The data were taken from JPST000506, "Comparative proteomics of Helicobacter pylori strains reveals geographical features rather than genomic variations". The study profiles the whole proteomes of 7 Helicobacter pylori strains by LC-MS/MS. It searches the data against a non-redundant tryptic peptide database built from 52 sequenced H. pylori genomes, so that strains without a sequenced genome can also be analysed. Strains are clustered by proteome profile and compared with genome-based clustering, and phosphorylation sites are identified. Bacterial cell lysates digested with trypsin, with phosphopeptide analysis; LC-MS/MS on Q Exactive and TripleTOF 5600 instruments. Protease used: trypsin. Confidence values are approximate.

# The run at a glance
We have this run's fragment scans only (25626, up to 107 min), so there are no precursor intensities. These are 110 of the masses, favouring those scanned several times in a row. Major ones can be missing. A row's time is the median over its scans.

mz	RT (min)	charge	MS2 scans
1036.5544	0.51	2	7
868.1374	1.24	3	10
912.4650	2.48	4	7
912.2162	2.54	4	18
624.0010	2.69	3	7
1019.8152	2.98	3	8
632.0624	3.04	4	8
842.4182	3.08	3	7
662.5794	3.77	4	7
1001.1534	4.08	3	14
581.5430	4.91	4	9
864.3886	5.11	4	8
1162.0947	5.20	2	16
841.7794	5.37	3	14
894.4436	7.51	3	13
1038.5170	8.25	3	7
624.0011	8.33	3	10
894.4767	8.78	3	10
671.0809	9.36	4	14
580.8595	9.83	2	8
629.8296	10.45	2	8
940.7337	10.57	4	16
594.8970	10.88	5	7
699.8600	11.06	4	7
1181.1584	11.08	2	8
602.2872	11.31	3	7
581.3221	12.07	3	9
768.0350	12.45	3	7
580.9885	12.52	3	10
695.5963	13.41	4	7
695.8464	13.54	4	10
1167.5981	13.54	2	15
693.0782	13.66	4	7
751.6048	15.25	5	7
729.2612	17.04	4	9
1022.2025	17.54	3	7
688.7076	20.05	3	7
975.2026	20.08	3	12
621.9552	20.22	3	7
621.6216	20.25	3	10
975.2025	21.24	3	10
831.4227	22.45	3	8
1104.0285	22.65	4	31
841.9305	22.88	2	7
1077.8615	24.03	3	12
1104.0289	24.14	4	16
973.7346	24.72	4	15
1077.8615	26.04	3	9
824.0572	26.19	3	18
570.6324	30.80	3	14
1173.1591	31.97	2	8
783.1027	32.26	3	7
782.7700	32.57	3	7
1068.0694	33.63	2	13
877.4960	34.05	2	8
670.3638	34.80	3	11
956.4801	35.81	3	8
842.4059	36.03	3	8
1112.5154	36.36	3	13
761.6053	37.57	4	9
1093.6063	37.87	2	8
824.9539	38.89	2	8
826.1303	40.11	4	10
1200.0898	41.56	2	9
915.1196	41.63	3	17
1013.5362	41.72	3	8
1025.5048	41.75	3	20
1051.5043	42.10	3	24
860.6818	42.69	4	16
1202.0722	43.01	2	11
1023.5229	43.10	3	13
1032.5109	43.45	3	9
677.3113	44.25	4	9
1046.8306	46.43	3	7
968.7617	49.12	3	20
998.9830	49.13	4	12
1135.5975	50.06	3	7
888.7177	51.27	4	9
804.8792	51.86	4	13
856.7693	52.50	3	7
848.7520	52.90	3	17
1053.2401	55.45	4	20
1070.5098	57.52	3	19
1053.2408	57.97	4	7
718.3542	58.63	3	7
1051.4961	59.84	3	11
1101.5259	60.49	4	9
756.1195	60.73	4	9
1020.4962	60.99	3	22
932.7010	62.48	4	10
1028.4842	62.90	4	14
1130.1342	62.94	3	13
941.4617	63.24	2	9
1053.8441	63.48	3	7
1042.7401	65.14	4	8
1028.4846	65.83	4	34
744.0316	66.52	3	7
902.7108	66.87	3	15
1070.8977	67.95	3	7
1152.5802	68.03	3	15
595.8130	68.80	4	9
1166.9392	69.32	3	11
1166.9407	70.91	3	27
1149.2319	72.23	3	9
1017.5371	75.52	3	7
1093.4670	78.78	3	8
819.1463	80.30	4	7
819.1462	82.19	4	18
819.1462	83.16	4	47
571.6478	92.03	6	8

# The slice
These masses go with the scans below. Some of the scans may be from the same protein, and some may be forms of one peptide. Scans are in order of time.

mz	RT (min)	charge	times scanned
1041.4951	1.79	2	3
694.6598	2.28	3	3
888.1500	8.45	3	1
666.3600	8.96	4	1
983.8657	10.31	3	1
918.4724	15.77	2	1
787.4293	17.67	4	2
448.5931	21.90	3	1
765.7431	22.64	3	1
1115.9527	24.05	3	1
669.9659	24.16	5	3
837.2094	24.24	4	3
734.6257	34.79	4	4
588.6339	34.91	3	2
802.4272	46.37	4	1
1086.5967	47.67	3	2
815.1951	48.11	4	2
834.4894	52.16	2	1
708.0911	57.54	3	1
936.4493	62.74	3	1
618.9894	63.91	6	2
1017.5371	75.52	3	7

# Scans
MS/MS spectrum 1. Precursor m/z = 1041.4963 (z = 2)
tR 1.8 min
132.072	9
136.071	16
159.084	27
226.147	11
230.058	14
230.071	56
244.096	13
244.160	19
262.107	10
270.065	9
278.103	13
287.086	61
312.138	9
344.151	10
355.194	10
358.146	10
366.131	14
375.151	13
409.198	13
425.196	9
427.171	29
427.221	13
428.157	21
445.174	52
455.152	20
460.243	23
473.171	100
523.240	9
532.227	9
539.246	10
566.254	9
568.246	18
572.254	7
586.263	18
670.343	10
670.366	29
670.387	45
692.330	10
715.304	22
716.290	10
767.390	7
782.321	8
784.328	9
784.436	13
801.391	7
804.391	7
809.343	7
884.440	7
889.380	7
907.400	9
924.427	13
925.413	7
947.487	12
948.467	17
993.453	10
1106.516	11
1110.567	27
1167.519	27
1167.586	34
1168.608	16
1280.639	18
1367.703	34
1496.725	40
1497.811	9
Assignment: [Carbamidomethyl]-DGGWIESIGYYNPLSEPK (0.70)
Identified fragments:
mz,ion
355.194,y3-18
427.221,internal PLSE
460.243,y4
473.171,b4
568.246,b5-18
586.263,b5
670.387,y6
715.304,b6
767.390,y7-17
784.328,b7-18
784.436,y7
947.487,y8
1110.567,y9
1167.586,y10
1280.639,y11
1367.703,y12
1496.725,y13

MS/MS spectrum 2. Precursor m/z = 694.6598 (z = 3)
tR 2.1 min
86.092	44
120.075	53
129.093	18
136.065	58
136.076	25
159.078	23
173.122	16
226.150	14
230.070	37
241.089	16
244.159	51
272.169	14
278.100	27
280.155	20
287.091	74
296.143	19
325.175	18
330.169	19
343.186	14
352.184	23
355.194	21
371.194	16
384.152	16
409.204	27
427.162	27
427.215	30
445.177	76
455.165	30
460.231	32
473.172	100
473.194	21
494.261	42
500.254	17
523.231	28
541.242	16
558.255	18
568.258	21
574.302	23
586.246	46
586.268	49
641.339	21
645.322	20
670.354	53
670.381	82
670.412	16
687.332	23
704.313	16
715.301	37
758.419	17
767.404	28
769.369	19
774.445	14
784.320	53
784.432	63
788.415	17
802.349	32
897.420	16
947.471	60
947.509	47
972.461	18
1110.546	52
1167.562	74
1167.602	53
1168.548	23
Assignment: [Carbamidomethyl]-DGGWIESIGYYNPLSEPK (0.35) / D[Carbamidomethyl]GGWIESIGYYNPLSEPK (0.20)
Identified fragments, assuming the first:
mz,ion
136.076,imm(Y)
355.194,y3-18
384.152,internal GYY
455.165,b4-18
460.231,y4
473.172,b4
568.258,b5-18
586.268,b5
670.381,y6
715.301,b6
767.404,y7-17
784.320,b7-18
784.432,y7
802.349,b7
897.420,b8-18
947.471,y8
972.461,b9
1110.546,y9
1167.562,y10

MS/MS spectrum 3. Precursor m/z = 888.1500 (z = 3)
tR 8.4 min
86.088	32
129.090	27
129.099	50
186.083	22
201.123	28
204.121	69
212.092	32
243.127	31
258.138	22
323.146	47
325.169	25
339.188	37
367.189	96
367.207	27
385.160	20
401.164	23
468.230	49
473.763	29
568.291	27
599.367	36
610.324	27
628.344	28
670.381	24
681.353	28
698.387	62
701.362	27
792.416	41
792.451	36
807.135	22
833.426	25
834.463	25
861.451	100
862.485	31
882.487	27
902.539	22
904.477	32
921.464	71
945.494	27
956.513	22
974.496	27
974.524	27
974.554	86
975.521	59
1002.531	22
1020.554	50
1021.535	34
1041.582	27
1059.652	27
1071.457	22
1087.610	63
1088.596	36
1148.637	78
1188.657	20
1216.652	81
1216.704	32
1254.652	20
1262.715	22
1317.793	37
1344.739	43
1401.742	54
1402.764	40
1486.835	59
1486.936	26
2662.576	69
Assignment: EDRLLAYLLEQGIKVEPNLTYGK (0.99)
Identified fragments:
mz,ion
339.188,y6-18^2
610.324,b5-17
681.353,b6-17
698.387,b6
701.362,b12^2
792.416,y7
861.451,b7
862.485,b15-18^2
882.487,parent-17^3
921.464,y8
956.513,b8-18
974.524,b8
975.521,b17-18^2
1002.531,y9-18
1020.554,y9
1041.582,b18^2
1087.610,b9
1148.637,y10
1216.652,b10
1344.739,b11
1401.742,b12

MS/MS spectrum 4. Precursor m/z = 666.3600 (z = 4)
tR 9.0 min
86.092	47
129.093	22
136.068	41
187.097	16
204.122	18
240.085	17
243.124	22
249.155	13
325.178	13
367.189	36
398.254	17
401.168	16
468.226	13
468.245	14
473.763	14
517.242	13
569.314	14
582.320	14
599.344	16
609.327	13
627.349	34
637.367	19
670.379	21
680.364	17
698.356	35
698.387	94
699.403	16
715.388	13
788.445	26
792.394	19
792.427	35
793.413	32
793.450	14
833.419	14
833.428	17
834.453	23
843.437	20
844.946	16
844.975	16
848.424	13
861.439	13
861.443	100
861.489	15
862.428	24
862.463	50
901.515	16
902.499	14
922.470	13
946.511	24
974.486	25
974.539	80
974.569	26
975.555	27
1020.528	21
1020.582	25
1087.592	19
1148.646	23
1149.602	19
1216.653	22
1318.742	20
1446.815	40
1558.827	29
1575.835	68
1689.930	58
Same neutral mass as scan 3, in a different charge state. The peaks in common include that scan's b6, b7, b8, b10, y7 and y10.
Assignment: EDRLLAYLLEQGIKVEPNLTYGK (0.99)
Identified fragments:
mz,ion
468.245,y4
609.327,b5-18
627.349,b5
680.364,b6-18
698.387,b6
715.388,y13-17^2
792.427,y7
843.437,b7-18
844.975,y15^2
861.443,b7
901.515,y16^2
974.539,b8
975.555,b17-18^2
1020.528,y9
1148.646,y10
1216.653,b10
1318.742,y12
1446.815,y13
1558.827,y14-17
1575.835,y14

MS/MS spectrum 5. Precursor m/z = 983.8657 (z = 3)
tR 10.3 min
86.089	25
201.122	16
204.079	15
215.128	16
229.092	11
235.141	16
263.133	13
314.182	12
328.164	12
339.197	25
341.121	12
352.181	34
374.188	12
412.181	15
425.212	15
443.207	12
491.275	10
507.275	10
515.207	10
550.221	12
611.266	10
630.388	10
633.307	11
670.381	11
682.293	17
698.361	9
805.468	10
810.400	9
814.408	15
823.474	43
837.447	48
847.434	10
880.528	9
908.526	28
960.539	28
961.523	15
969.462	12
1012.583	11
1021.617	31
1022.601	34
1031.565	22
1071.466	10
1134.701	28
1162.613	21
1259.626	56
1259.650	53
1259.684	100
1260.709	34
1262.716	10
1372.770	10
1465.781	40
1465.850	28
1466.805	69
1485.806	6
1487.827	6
Assignment: ALEEVRPILIESNLLPMAHSSILFTR (0.90)
Identified fragments:
mz,ion
425.212,b4-18
443.207,b4
507.275,y9-18^2
611.266,internal PMAHSS
805.468,y7-18
823.474,y7
880.528,a8
908.526,b8
960.539,y8
1021.617,b9
1031.565,y9
1134.701,b10
1162.613,y10
1259.650,y11
1372.770,y12
1485.806,y13

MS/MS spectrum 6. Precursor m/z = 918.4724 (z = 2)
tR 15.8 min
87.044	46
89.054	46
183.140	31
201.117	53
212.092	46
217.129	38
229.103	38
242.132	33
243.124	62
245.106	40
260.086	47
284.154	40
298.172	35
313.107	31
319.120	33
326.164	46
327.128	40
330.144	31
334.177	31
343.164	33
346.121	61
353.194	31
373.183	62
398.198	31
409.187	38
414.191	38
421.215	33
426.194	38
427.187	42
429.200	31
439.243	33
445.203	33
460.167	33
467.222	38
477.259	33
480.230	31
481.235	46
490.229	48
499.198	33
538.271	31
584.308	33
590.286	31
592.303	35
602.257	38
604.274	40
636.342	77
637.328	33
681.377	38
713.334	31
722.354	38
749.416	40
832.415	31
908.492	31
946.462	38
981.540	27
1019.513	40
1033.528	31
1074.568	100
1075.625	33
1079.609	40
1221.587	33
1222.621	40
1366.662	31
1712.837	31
Assignment: MQLELFPIDLPYASAK (0.90)
Identified fragments:
mz,ion
373.183,b3
636.342,y6
749.416,y7
1074.568,y10

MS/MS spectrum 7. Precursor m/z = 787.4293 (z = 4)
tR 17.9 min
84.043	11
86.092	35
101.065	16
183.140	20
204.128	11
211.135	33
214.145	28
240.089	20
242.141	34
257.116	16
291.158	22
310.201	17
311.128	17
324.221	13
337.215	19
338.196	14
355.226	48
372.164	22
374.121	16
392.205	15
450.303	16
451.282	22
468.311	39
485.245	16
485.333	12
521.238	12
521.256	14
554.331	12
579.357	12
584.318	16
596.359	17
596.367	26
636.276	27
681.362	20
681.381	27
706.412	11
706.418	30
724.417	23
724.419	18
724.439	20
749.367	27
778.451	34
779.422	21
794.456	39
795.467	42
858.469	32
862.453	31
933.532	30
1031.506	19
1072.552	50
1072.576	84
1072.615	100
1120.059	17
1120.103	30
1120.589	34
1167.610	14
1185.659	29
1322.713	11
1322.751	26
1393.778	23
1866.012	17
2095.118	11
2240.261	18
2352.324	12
Assignment: QILIQQALGSNDPIVYAHLPIILDETSGK (0.95)
Identified fragments:
mz,ion
84.043,imm(E-18)
372.164,internal YAH
450.303,b4-18
468.311,b4
521.256,y5
579.357,b5-17
596.367,b5
636.276,y6
681.381,internal PIILDE
706.418,b6-18
724.439,b6
749.367,y7
778.451,b7-17
795.467,b7
862.453,y8
933.532,y17^2
1072.576,y10
1120.103,y21^2
1167.610,y22-18^2
1185.659,y11
1322.713,y12
1393.778,y13
1866.012,y17
2095.118,y19

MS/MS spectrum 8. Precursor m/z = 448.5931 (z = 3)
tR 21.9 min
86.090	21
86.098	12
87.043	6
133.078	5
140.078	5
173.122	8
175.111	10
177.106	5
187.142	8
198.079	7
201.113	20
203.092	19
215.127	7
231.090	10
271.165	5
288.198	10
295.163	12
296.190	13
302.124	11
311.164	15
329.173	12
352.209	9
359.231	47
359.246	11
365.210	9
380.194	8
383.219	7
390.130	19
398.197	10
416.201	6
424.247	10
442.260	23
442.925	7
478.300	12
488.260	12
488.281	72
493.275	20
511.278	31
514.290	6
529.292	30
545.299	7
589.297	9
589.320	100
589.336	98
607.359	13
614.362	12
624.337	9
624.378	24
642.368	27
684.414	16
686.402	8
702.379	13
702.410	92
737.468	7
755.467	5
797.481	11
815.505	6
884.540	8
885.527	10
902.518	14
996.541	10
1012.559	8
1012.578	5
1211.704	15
Assignment: LSIQSILTEALR (0.99)
Identified fragments:
mz,ion
86.098,imm(L/I)
288.198,y2
295.163,y5^2
296.190,b3-18
359.246,y3
424.247,b4-18
442.260,b4
442.925,parent-17^3
488.281,y4
511.278,b5-18
529.292,b5
589.336,y5
624.378,b6-18
642.368,b6
684.414,y6-18
702.410,y6
737.468,b7-18
755.467,b7
797.481,y7-18
815.505,y7
902.518,y8
1012.578,y9-18

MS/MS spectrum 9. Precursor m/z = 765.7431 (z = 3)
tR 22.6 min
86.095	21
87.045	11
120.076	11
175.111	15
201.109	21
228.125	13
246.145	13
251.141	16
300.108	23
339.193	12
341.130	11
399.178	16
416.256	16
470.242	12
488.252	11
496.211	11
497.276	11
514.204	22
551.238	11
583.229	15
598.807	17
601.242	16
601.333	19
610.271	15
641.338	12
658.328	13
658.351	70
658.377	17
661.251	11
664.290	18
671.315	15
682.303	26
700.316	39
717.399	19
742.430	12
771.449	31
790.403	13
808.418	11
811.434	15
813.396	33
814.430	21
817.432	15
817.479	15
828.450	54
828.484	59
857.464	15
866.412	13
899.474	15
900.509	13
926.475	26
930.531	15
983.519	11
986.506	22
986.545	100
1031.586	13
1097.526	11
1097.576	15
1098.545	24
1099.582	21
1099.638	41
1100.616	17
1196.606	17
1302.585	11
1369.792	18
Assignment: PSDVDSVILGNVLSAGLGQNIAR (0.99)
Identified fragments:
mz,ion
86.095,imm(L/I)
399.178,b4
496.211,b5-18
514.204,b5
583.229,b6-18
601.242,b6
601.333,y5
641.338,y6-17
658.351,y6
682.303,b7-18
700.316,b7
771.449,y7
811.434,y8-17
813.396,b8
828.484,y8
926.475,b9
983.519,b10
986.545,y10
1097.526,b11
1099.582,y22^2
1099.638,y11
1196.606,b12

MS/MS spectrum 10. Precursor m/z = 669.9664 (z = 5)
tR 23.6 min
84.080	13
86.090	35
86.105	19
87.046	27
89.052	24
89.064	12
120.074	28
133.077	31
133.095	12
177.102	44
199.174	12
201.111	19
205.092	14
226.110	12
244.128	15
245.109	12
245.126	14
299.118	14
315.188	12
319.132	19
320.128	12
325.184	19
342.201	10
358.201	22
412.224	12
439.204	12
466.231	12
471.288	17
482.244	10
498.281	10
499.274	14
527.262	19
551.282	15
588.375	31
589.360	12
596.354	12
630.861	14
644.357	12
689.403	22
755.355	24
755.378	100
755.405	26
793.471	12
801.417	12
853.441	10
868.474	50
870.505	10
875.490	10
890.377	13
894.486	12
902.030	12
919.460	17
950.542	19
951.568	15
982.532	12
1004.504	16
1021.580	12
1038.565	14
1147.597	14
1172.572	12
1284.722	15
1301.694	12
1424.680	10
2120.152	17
Assignment: NRANALDLIGFNFPFIIKPNSAGSSLGVSVVK (0.90)
Identified fragments:
mz,ion
84.080,imm(K-17)
244.128,internal GVS
342.201,internal LDL
439.204,b4-17
499.274,a5
527.262,b5
588.375,y6
755.378,b7
853.441,b24^3
868.474,b8
902.030,y18^2
950.542,y19^2
1038.565,b10
1301.694,y14

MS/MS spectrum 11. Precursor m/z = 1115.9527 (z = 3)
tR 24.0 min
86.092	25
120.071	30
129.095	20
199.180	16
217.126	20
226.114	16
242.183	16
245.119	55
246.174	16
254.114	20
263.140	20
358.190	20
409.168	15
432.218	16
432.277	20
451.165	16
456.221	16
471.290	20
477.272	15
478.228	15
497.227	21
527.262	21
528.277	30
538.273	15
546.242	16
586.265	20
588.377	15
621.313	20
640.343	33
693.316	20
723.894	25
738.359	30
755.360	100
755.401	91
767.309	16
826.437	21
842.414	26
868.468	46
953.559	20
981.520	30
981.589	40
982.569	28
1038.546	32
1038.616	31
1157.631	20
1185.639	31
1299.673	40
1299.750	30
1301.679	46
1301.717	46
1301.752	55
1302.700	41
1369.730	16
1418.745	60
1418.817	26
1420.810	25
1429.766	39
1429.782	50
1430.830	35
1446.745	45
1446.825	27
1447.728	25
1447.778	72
Same neutral mass as scan 10, at another charge and at about the same time. The peaks in common include that scan's b5, b8, y6 and y14.
Assignment: NRANALDLIGFNFPFIIKPNSAGSSLGVSVVK (0.90)
Identified fragments:
mz,ion
432.277,y4
527.262,b5
588.377,y6
640.343,b6
738.359,b7-17
868.468,b8
1157.631,a11
1185.639,b11
1299.673,b12
1301.717,y14
1418.745,a13
1429.782,y15
1446.745,b13

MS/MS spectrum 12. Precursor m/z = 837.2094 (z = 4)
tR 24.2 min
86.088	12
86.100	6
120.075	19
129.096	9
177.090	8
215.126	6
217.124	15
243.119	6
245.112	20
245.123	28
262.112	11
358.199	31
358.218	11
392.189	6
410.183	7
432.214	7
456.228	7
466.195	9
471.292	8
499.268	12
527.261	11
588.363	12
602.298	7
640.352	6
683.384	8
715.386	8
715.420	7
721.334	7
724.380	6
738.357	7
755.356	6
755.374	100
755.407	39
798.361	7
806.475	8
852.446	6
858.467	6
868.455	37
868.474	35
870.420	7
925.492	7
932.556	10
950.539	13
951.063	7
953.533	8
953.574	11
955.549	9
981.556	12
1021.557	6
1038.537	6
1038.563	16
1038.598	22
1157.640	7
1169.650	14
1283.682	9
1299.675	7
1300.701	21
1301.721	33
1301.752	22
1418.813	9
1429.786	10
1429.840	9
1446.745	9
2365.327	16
The same neutral mass as scan 10, in a different charge state. Recurring here: scan 10's b5, b7, b8, b10, y6, y14 and y19^2.
Assignment: NRANALDLIGFNFPFIIKPNSAGSSLGVSVVK (0.90)
Identified fragments:
mz,ion
456.228,b4
471.292,internal PFII
499.268,a5
527.261,b5
588.363,y6
640.352,b6
738.357,b7-17
755.374,b7
868.455,b8
932.556,y10
950.539,y19^2
981.556,b9
1021.557,b10-17
1038.563,b10
1283.682,y14-18
1299.675,b12
1301.721,y14
1429.786,y15
1446.745,b13
2365.327,y23

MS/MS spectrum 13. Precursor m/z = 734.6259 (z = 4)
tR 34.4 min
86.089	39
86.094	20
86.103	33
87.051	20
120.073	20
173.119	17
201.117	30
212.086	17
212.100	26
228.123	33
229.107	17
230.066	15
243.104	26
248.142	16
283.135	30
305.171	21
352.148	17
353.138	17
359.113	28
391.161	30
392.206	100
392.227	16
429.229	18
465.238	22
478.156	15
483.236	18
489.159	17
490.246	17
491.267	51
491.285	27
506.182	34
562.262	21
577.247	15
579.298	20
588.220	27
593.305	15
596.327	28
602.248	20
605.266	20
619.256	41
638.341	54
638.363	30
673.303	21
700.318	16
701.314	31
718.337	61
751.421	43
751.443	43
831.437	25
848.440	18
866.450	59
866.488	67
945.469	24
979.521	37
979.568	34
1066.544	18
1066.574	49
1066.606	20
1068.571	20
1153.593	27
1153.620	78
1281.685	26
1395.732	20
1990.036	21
Assignment: VDNEFIINPNASLLNQSSLDLFVSGTK (0.90)
Identified fragments:
mz,ion
86.094,imm(L/I)
391.161,internal NEF
491.285,y5
588.220,b5-17
605.266,b5
638.341,y6
700.318,b6-18
701.314,b6-17
718.337,b6
751.443,y7
831.437,b7
848.440,y8-18
866.450,y8
945.469,b8
979.568,y9
1066.574,y10
1153.620,y11
1281.685,y12
1395.732,y13

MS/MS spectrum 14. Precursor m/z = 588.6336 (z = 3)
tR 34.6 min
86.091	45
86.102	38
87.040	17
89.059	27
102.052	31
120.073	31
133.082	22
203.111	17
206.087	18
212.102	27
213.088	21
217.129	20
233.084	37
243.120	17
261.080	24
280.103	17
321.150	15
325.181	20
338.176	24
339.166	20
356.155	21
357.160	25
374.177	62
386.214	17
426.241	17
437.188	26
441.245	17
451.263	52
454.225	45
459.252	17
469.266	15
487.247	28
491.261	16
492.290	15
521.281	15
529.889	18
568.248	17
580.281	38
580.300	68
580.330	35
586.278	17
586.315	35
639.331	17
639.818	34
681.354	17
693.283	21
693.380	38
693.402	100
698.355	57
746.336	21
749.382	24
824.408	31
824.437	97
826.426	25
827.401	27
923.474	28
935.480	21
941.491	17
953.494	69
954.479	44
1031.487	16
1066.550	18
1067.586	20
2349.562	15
Assignment: EMLIPNLEMLELYR (0.99)
Identified fragments:
mz,ion
321.150,y2-17
338.176,y2
374.177,b3
451.263,y3
580.300,y4
639.331,y10^2
693.402,y5
698.355,b6
824.437,y6
935.480,y7-18
953.494,y7
1066.550,y8

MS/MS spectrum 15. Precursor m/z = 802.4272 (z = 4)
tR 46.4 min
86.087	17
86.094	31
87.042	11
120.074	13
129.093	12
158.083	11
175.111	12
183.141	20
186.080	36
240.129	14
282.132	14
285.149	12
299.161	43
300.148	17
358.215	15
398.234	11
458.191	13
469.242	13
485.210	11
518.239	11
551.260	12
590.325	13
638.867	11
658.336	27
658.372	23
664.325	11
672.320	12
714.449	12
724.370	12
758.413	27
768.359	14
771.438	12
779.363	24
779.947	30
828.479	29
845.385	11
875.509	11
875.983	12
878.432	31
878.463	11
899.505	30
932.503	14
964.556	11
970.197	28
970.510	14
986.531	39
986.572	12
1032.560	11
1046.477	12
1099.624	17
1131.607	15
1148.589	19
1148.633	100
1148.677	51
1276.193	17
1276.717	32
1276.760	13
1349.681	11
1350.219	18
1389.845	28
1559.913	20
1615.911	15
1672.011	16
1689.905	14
Assignment: NALPLFC[Carbamidomethyl]NDVSLLSC[Carbamidomethyl]ILKPSQSYGILKR (0.90)
Identified fragments:
mz,ion
86.094,imm(L/I)
518.239,internal PLFC[Carbamidomethyl]
638.867,y11^2
964.556,y8
970.197,y25^3
1131.607,y10-17
1148.633,y10
1276.193,y22^2
1276.717,y11
1349.681,y23^2
1389.845,y12

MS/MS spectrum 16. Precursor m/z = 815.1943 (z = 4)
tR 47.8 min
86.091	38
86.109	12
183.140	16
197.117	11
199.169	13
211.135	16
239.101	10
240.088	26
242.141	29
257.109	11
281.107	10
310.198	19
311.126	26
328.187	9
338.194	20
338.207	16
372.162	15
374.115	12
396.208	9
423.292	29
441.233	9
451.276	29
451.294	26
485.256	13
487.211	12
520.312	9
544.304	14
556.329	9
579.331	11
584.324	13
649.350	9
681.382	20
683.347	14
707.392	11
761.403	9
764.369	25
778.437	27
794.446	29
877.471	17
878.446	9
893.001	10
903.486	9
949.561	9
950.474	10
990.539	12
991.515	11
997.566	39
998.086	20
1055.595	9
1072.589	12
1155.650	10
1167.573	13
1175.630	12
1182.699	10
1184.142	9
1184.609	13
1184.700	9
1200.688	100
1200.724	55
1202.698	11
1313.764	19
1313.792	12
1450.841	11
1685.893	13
Assignment: [Gln->pyro-Glu]-QILIQQALGSNDPIVYAHLPIILDETSGKK (0.90)
Identified fragments:
mz,ion
338.207,b3
451.294,b4
520.312,y5
649.350,y6
681.382,internal PIILDE
764.369,y7
778.437,b7
877.471,y8
990.539,y9
997.566,y18^2
1175.630,y22-17^2
1184.142,y22^2
1200.688,y11
1313.764,y12
1450.841,y13

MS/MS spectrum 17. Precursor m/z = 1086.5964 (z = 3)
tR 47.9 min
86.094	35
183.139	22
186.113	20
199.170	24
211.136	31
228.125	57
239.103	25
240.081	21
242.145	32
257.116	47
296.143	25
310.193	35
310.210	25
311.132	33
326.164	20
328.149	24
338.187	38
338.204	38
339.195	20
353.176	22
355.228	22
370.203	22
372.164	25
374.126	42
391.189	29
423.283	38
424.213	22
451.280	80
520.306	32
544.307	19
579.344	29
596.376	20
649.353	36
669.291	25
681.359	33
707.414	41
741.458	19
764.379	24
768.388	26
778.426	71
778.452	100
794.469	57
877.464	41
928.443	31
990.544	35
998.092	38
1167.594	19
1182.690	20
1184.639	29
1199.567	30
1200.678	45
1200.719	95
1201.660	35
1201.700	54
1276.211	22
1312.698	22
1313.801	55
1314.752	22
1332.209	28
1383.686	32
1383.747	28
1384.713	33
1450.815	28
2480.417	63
Same neutral mass as scan 16, in a different charge state and at about the same time. Shared peaks include scan 16's b7, y5, y6, y7, y8, y9, y11 and y13.
Assignment: [Gln->pyro-Glu]-QILIQQALGSNDPIVYAHLPIILDETSGKK (0.90)
Identified fragments:
mz,ion
86.094,imm(L/I)
310.210,a3
338.204,b3
372.164,internal YAH
520.306,y5
579.344,b5
649.353,y6
707.414,b6
764.379,y7
778.452,b7
877.464,y8
990.544,y9
1182.690,y11-18
1200.678,y11
1276.211,y24^2
1450.815,y13

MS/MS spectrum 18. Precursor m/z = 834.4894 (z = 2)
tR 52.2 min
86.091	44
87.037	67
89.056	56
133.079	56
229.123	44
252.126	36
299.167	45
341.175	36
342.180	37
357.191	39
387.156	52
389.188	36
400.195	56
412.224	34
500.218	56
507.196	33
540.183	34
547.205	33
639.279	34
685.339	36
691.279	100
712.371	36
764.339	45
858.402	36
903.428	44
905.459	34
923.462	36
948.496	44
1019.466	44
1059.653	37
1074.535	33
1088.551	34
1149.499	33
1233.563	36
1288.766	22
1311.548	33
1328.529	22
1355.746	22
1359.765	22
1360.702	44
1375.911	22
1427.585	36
Assignment: not identified

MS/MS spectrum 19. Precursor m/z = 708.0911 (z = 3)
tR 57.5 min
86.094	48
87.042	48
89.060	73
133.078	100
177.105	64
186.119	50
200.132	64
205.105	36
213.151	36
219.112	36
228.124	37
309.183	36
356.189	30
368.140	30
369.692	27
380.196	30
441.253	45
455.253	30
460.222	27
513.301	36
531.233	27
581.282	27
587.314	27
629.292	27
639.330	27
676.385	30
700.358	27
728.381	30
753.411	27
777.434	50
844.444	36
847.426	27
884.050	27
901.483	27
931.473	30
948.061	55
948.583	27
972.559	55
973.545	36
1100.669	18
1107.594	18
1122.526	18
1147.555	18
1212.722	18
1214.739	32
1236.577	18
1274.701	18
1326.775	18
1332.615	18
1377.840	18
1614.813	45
Assignment: NIQVVLELLKALEENRLK (0.60)
Identified fragments:
mz,ion
86.094,imm(L/I)
356.189,b3
455.253,b4
513.301,y4-17
884.050,y15^2
948.061,y16^2
972.559,y8
1326.775,y11

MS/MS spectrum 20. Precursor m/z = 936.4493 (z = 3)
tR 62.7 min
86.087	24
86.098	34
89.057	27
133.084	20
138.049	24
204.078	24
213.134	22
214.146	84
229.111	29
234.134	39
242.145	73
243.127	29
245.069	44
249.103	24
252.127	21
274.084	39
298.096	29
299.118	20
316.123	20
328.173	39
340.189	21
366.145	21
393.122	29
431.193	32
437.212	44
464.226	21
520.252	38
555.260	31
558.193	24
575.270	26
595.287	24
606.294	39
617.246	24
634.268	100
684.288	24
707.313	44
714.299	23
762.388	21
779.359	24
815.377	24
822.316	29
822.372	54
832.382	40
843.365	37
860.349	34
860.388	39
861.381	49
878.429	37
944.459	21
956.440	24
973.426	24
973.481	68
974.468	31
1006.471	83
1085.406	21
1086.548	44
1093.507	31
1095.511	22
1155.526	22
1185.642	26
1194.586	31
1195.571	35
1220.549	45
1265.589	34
Assignment: [Carbamidomethyl]-ALYDNPEILVLDEATSALDNETESK (0.35)
Identified fragments:
mz,ion
86.098,imm(L/I)
242.145,b2
340.189,internal PEI
464.226,y4
575.270,y5-18
617.246,b5-17
707.313,y6
714.299,b6-17
832.382,a7
843.365,b7-17
860.388,b7
956.440,b8-17
973.481,b8
1006.471,y9
1086.548,b9
1093.507,y10
1265.589,y12

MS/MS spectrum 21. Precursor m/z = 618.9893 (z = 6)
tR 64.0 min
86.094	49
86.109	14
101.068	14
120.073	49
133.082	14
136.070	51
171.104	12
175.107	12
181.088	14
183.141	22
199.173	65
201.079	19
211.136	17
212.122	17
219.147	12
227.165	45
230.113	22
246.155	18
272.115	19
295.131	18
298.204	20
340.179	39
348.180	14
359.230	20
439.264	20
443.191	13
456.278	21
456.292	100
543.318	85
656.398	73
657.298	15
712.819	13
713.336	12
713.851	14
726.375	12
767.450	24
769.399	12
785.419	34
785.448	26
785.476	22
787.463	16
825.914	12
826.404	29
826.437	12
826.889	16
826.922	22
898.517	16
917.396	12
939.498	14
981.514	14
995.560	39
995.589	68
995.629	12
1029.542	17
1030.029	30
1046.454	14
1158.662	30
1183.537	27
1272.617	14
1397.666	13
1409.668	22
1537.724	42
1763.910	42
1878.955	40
Assignment: LLAEAFDHFVEHQLINPTFVTQYPIEISPLAR (0.90)
Identified fragments:
mz,ion
86.094,imm(L/I)
230.113,internal TQ
246.155,y2
439.264,y4-17
456.292,y4
543.318,y5
656.398,y6
767.450,y7-18
785.448,y7
825.914,b14^2
939.498,b16^2
995.589,y9
1029.542,b18-18^2
1030.029,b18-17^2
1158.662,y10
1272.617,b11
1409.668,b12
1537.724,b13
1763.910,b15

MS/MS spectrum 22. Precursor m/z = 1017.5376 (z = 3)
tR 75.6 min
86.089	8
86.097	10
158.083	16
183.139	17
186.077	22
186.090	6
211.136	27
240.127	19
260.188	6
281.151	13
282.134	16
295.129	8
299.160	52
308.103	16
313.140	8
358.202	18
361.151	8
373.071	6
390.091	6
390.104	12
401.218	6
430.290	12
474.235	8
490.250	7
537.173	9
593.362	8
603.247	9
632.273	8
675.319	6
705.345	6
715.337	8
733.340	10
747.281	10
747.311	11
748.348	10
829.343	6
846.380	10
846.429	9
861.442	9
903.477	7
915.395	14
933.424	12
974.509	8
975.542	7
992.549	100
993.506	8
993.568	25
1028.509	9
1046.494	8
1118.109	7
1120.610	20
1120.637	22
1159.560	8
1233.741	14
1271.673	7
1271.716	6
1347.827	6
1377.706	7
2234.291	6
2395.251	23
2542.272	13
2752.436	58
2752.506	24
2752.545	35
Relative to scan 15, this peptide measures about 156.09 Da lighter. Moved by the same mass: scan 15's y10 to 992.549 (y9 here), y11 to 1120.637 (y10 here), y12 to 1233.741 (y11 here).
Assignment: NALPLFC[Carbamidomethyl]NDVSLLSC[Carbamidomethyl]ILKPSQSYGILK (0.90)
Identified fragments:
mz,ion
86.097,imm(L/I)
186.090,b2
593.362,y5
747.311,internal PLFC[Carbamidomethyl]ND
992.549,y9
1118.109,y20^2
1120.637,y10
1233.741,y11
1271.673,y22^2
2395.251,y21
2542.272,y22
2752.436,y24

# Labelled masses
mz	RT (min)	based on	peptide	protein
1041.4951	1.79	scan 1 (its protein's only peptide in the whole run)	[Carbamidomethyl]-DGGWIESIGYYNPLSEPK (uncertain)	rpsP, if the peptide is right (rests on one peptide)
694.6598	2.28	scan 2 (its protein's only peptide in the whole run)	[Carbamidomethyl]-DGGWIESIGYYNPLSEPK (only a guess)	rpsP, if the peptide is right (rests on one peptide)
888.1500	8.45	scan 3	EDRLLAYLLEQGIKVEPNLTYGK	lysS
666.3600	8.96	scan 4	EDRLLAYLLEQGIKVEPNLTYGK	lysS
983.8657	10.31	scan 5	ALEEVRPILIESNLLPMAHSSILFTR	a variant or close relative of pnp
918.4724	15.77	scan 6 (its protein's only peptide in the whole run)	MQLELFPIDLPYASAK	Alpha-1,2-fucosyltransferase long form (Q9X436) (rests on one peptide)
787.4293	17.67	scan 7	QILIQQALGSNDPIVYAHLPIILDETSGK	gltX1
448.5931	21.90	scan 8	LSIQSILTEALR	ABC transporter ATP-binding protein (A0AAE7ANM6)
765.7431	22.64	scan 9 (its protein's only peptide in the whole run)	PSDVDSVILGNVLSAGLGQNIAR	a variant or close relative of Acetyl-CoA acetyltransferase (A0AAE5NZE7) (rests on one peptide)
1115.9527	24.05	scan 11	NRANALDLIGFNFPFIIKPNSAGSSLGVSVVK	ddl
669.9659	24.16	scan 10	NRANALDLIGFNFPFIIKPNSAGSSLGVSVVK	ddl
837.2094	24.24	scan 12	NRANALDLIGFNFPFIIKPNSAGSSLGVSVVK	ddl
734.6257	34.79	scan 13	VDNEFIINPNASLLNQSSLDLFVSGTK	pnp
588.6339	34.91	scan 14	EMLIPNLEMLELYR	a variant or close relative of HAD-IA family hydrolase (A0A7K1P1K4)
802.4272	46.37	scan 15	NALPLFC[Carbamidomethyl]NDVSLLSC[Carbamidomethyl]ILKPSQSYGILKR	HAD-IA family hydrolase (A0A7K1P1K4)
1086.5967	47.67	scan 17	[Gln->pyro-Glu]-QILIQQALGSNDPIVYAHLPIILDETSGKK	gltX1
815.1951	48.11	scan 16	[Gln->pyro-Glu]-QILIQQALGSNDPIVYAHLPIILDETSGKK	gltX1
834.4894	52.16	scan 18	no label	-
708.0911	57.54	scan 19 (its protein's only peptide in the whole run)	NIQVVLELLKALEENRLK (uncertain)	dapD, if the peptide is right (rests on one peptide)
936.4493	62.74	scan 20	[Carbamidomethyl]-ALYDNPEILVLDEATSALDNETESK (only a guess)	Multidrug transporter (A0A083YGM0), if the peptide is right
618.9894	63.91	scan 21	LLAEAFDHFVEHQLINPTFVTQYPIEISPLAR	lysS
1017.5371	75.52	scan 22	NALPLFC[Carbamidomethyl]NDVSLLSC[Carbamidomethyl]ILKPSQSYGILK	HAD-IA family hydrolase (A0A7K1P1K4)

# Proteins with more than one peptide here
- Scans 3, 4 and 21: 2 peptides of Lysine--tRNA ligase (lysS, P56126). These scans cover residues 335-389 of its 501 residues.
- Scans 5 and 13: 2 peptides of Polyribonucleotide nucleotidyltransferase (pnp, A0A4Y4XKE2) or of its close relatives.
- Scans 7, 16 and 17: 2 peptides of Glutamate--tRNA ligase (gltX1, A0AAD1DEE9). These scans cover residues 203-232 of its 439 residues.
- Scans 14, 15 and 22: 3 peptides of HAD-IA family hydrolase (F7218_05760, A0A7K1P1K4) or of its close relatives.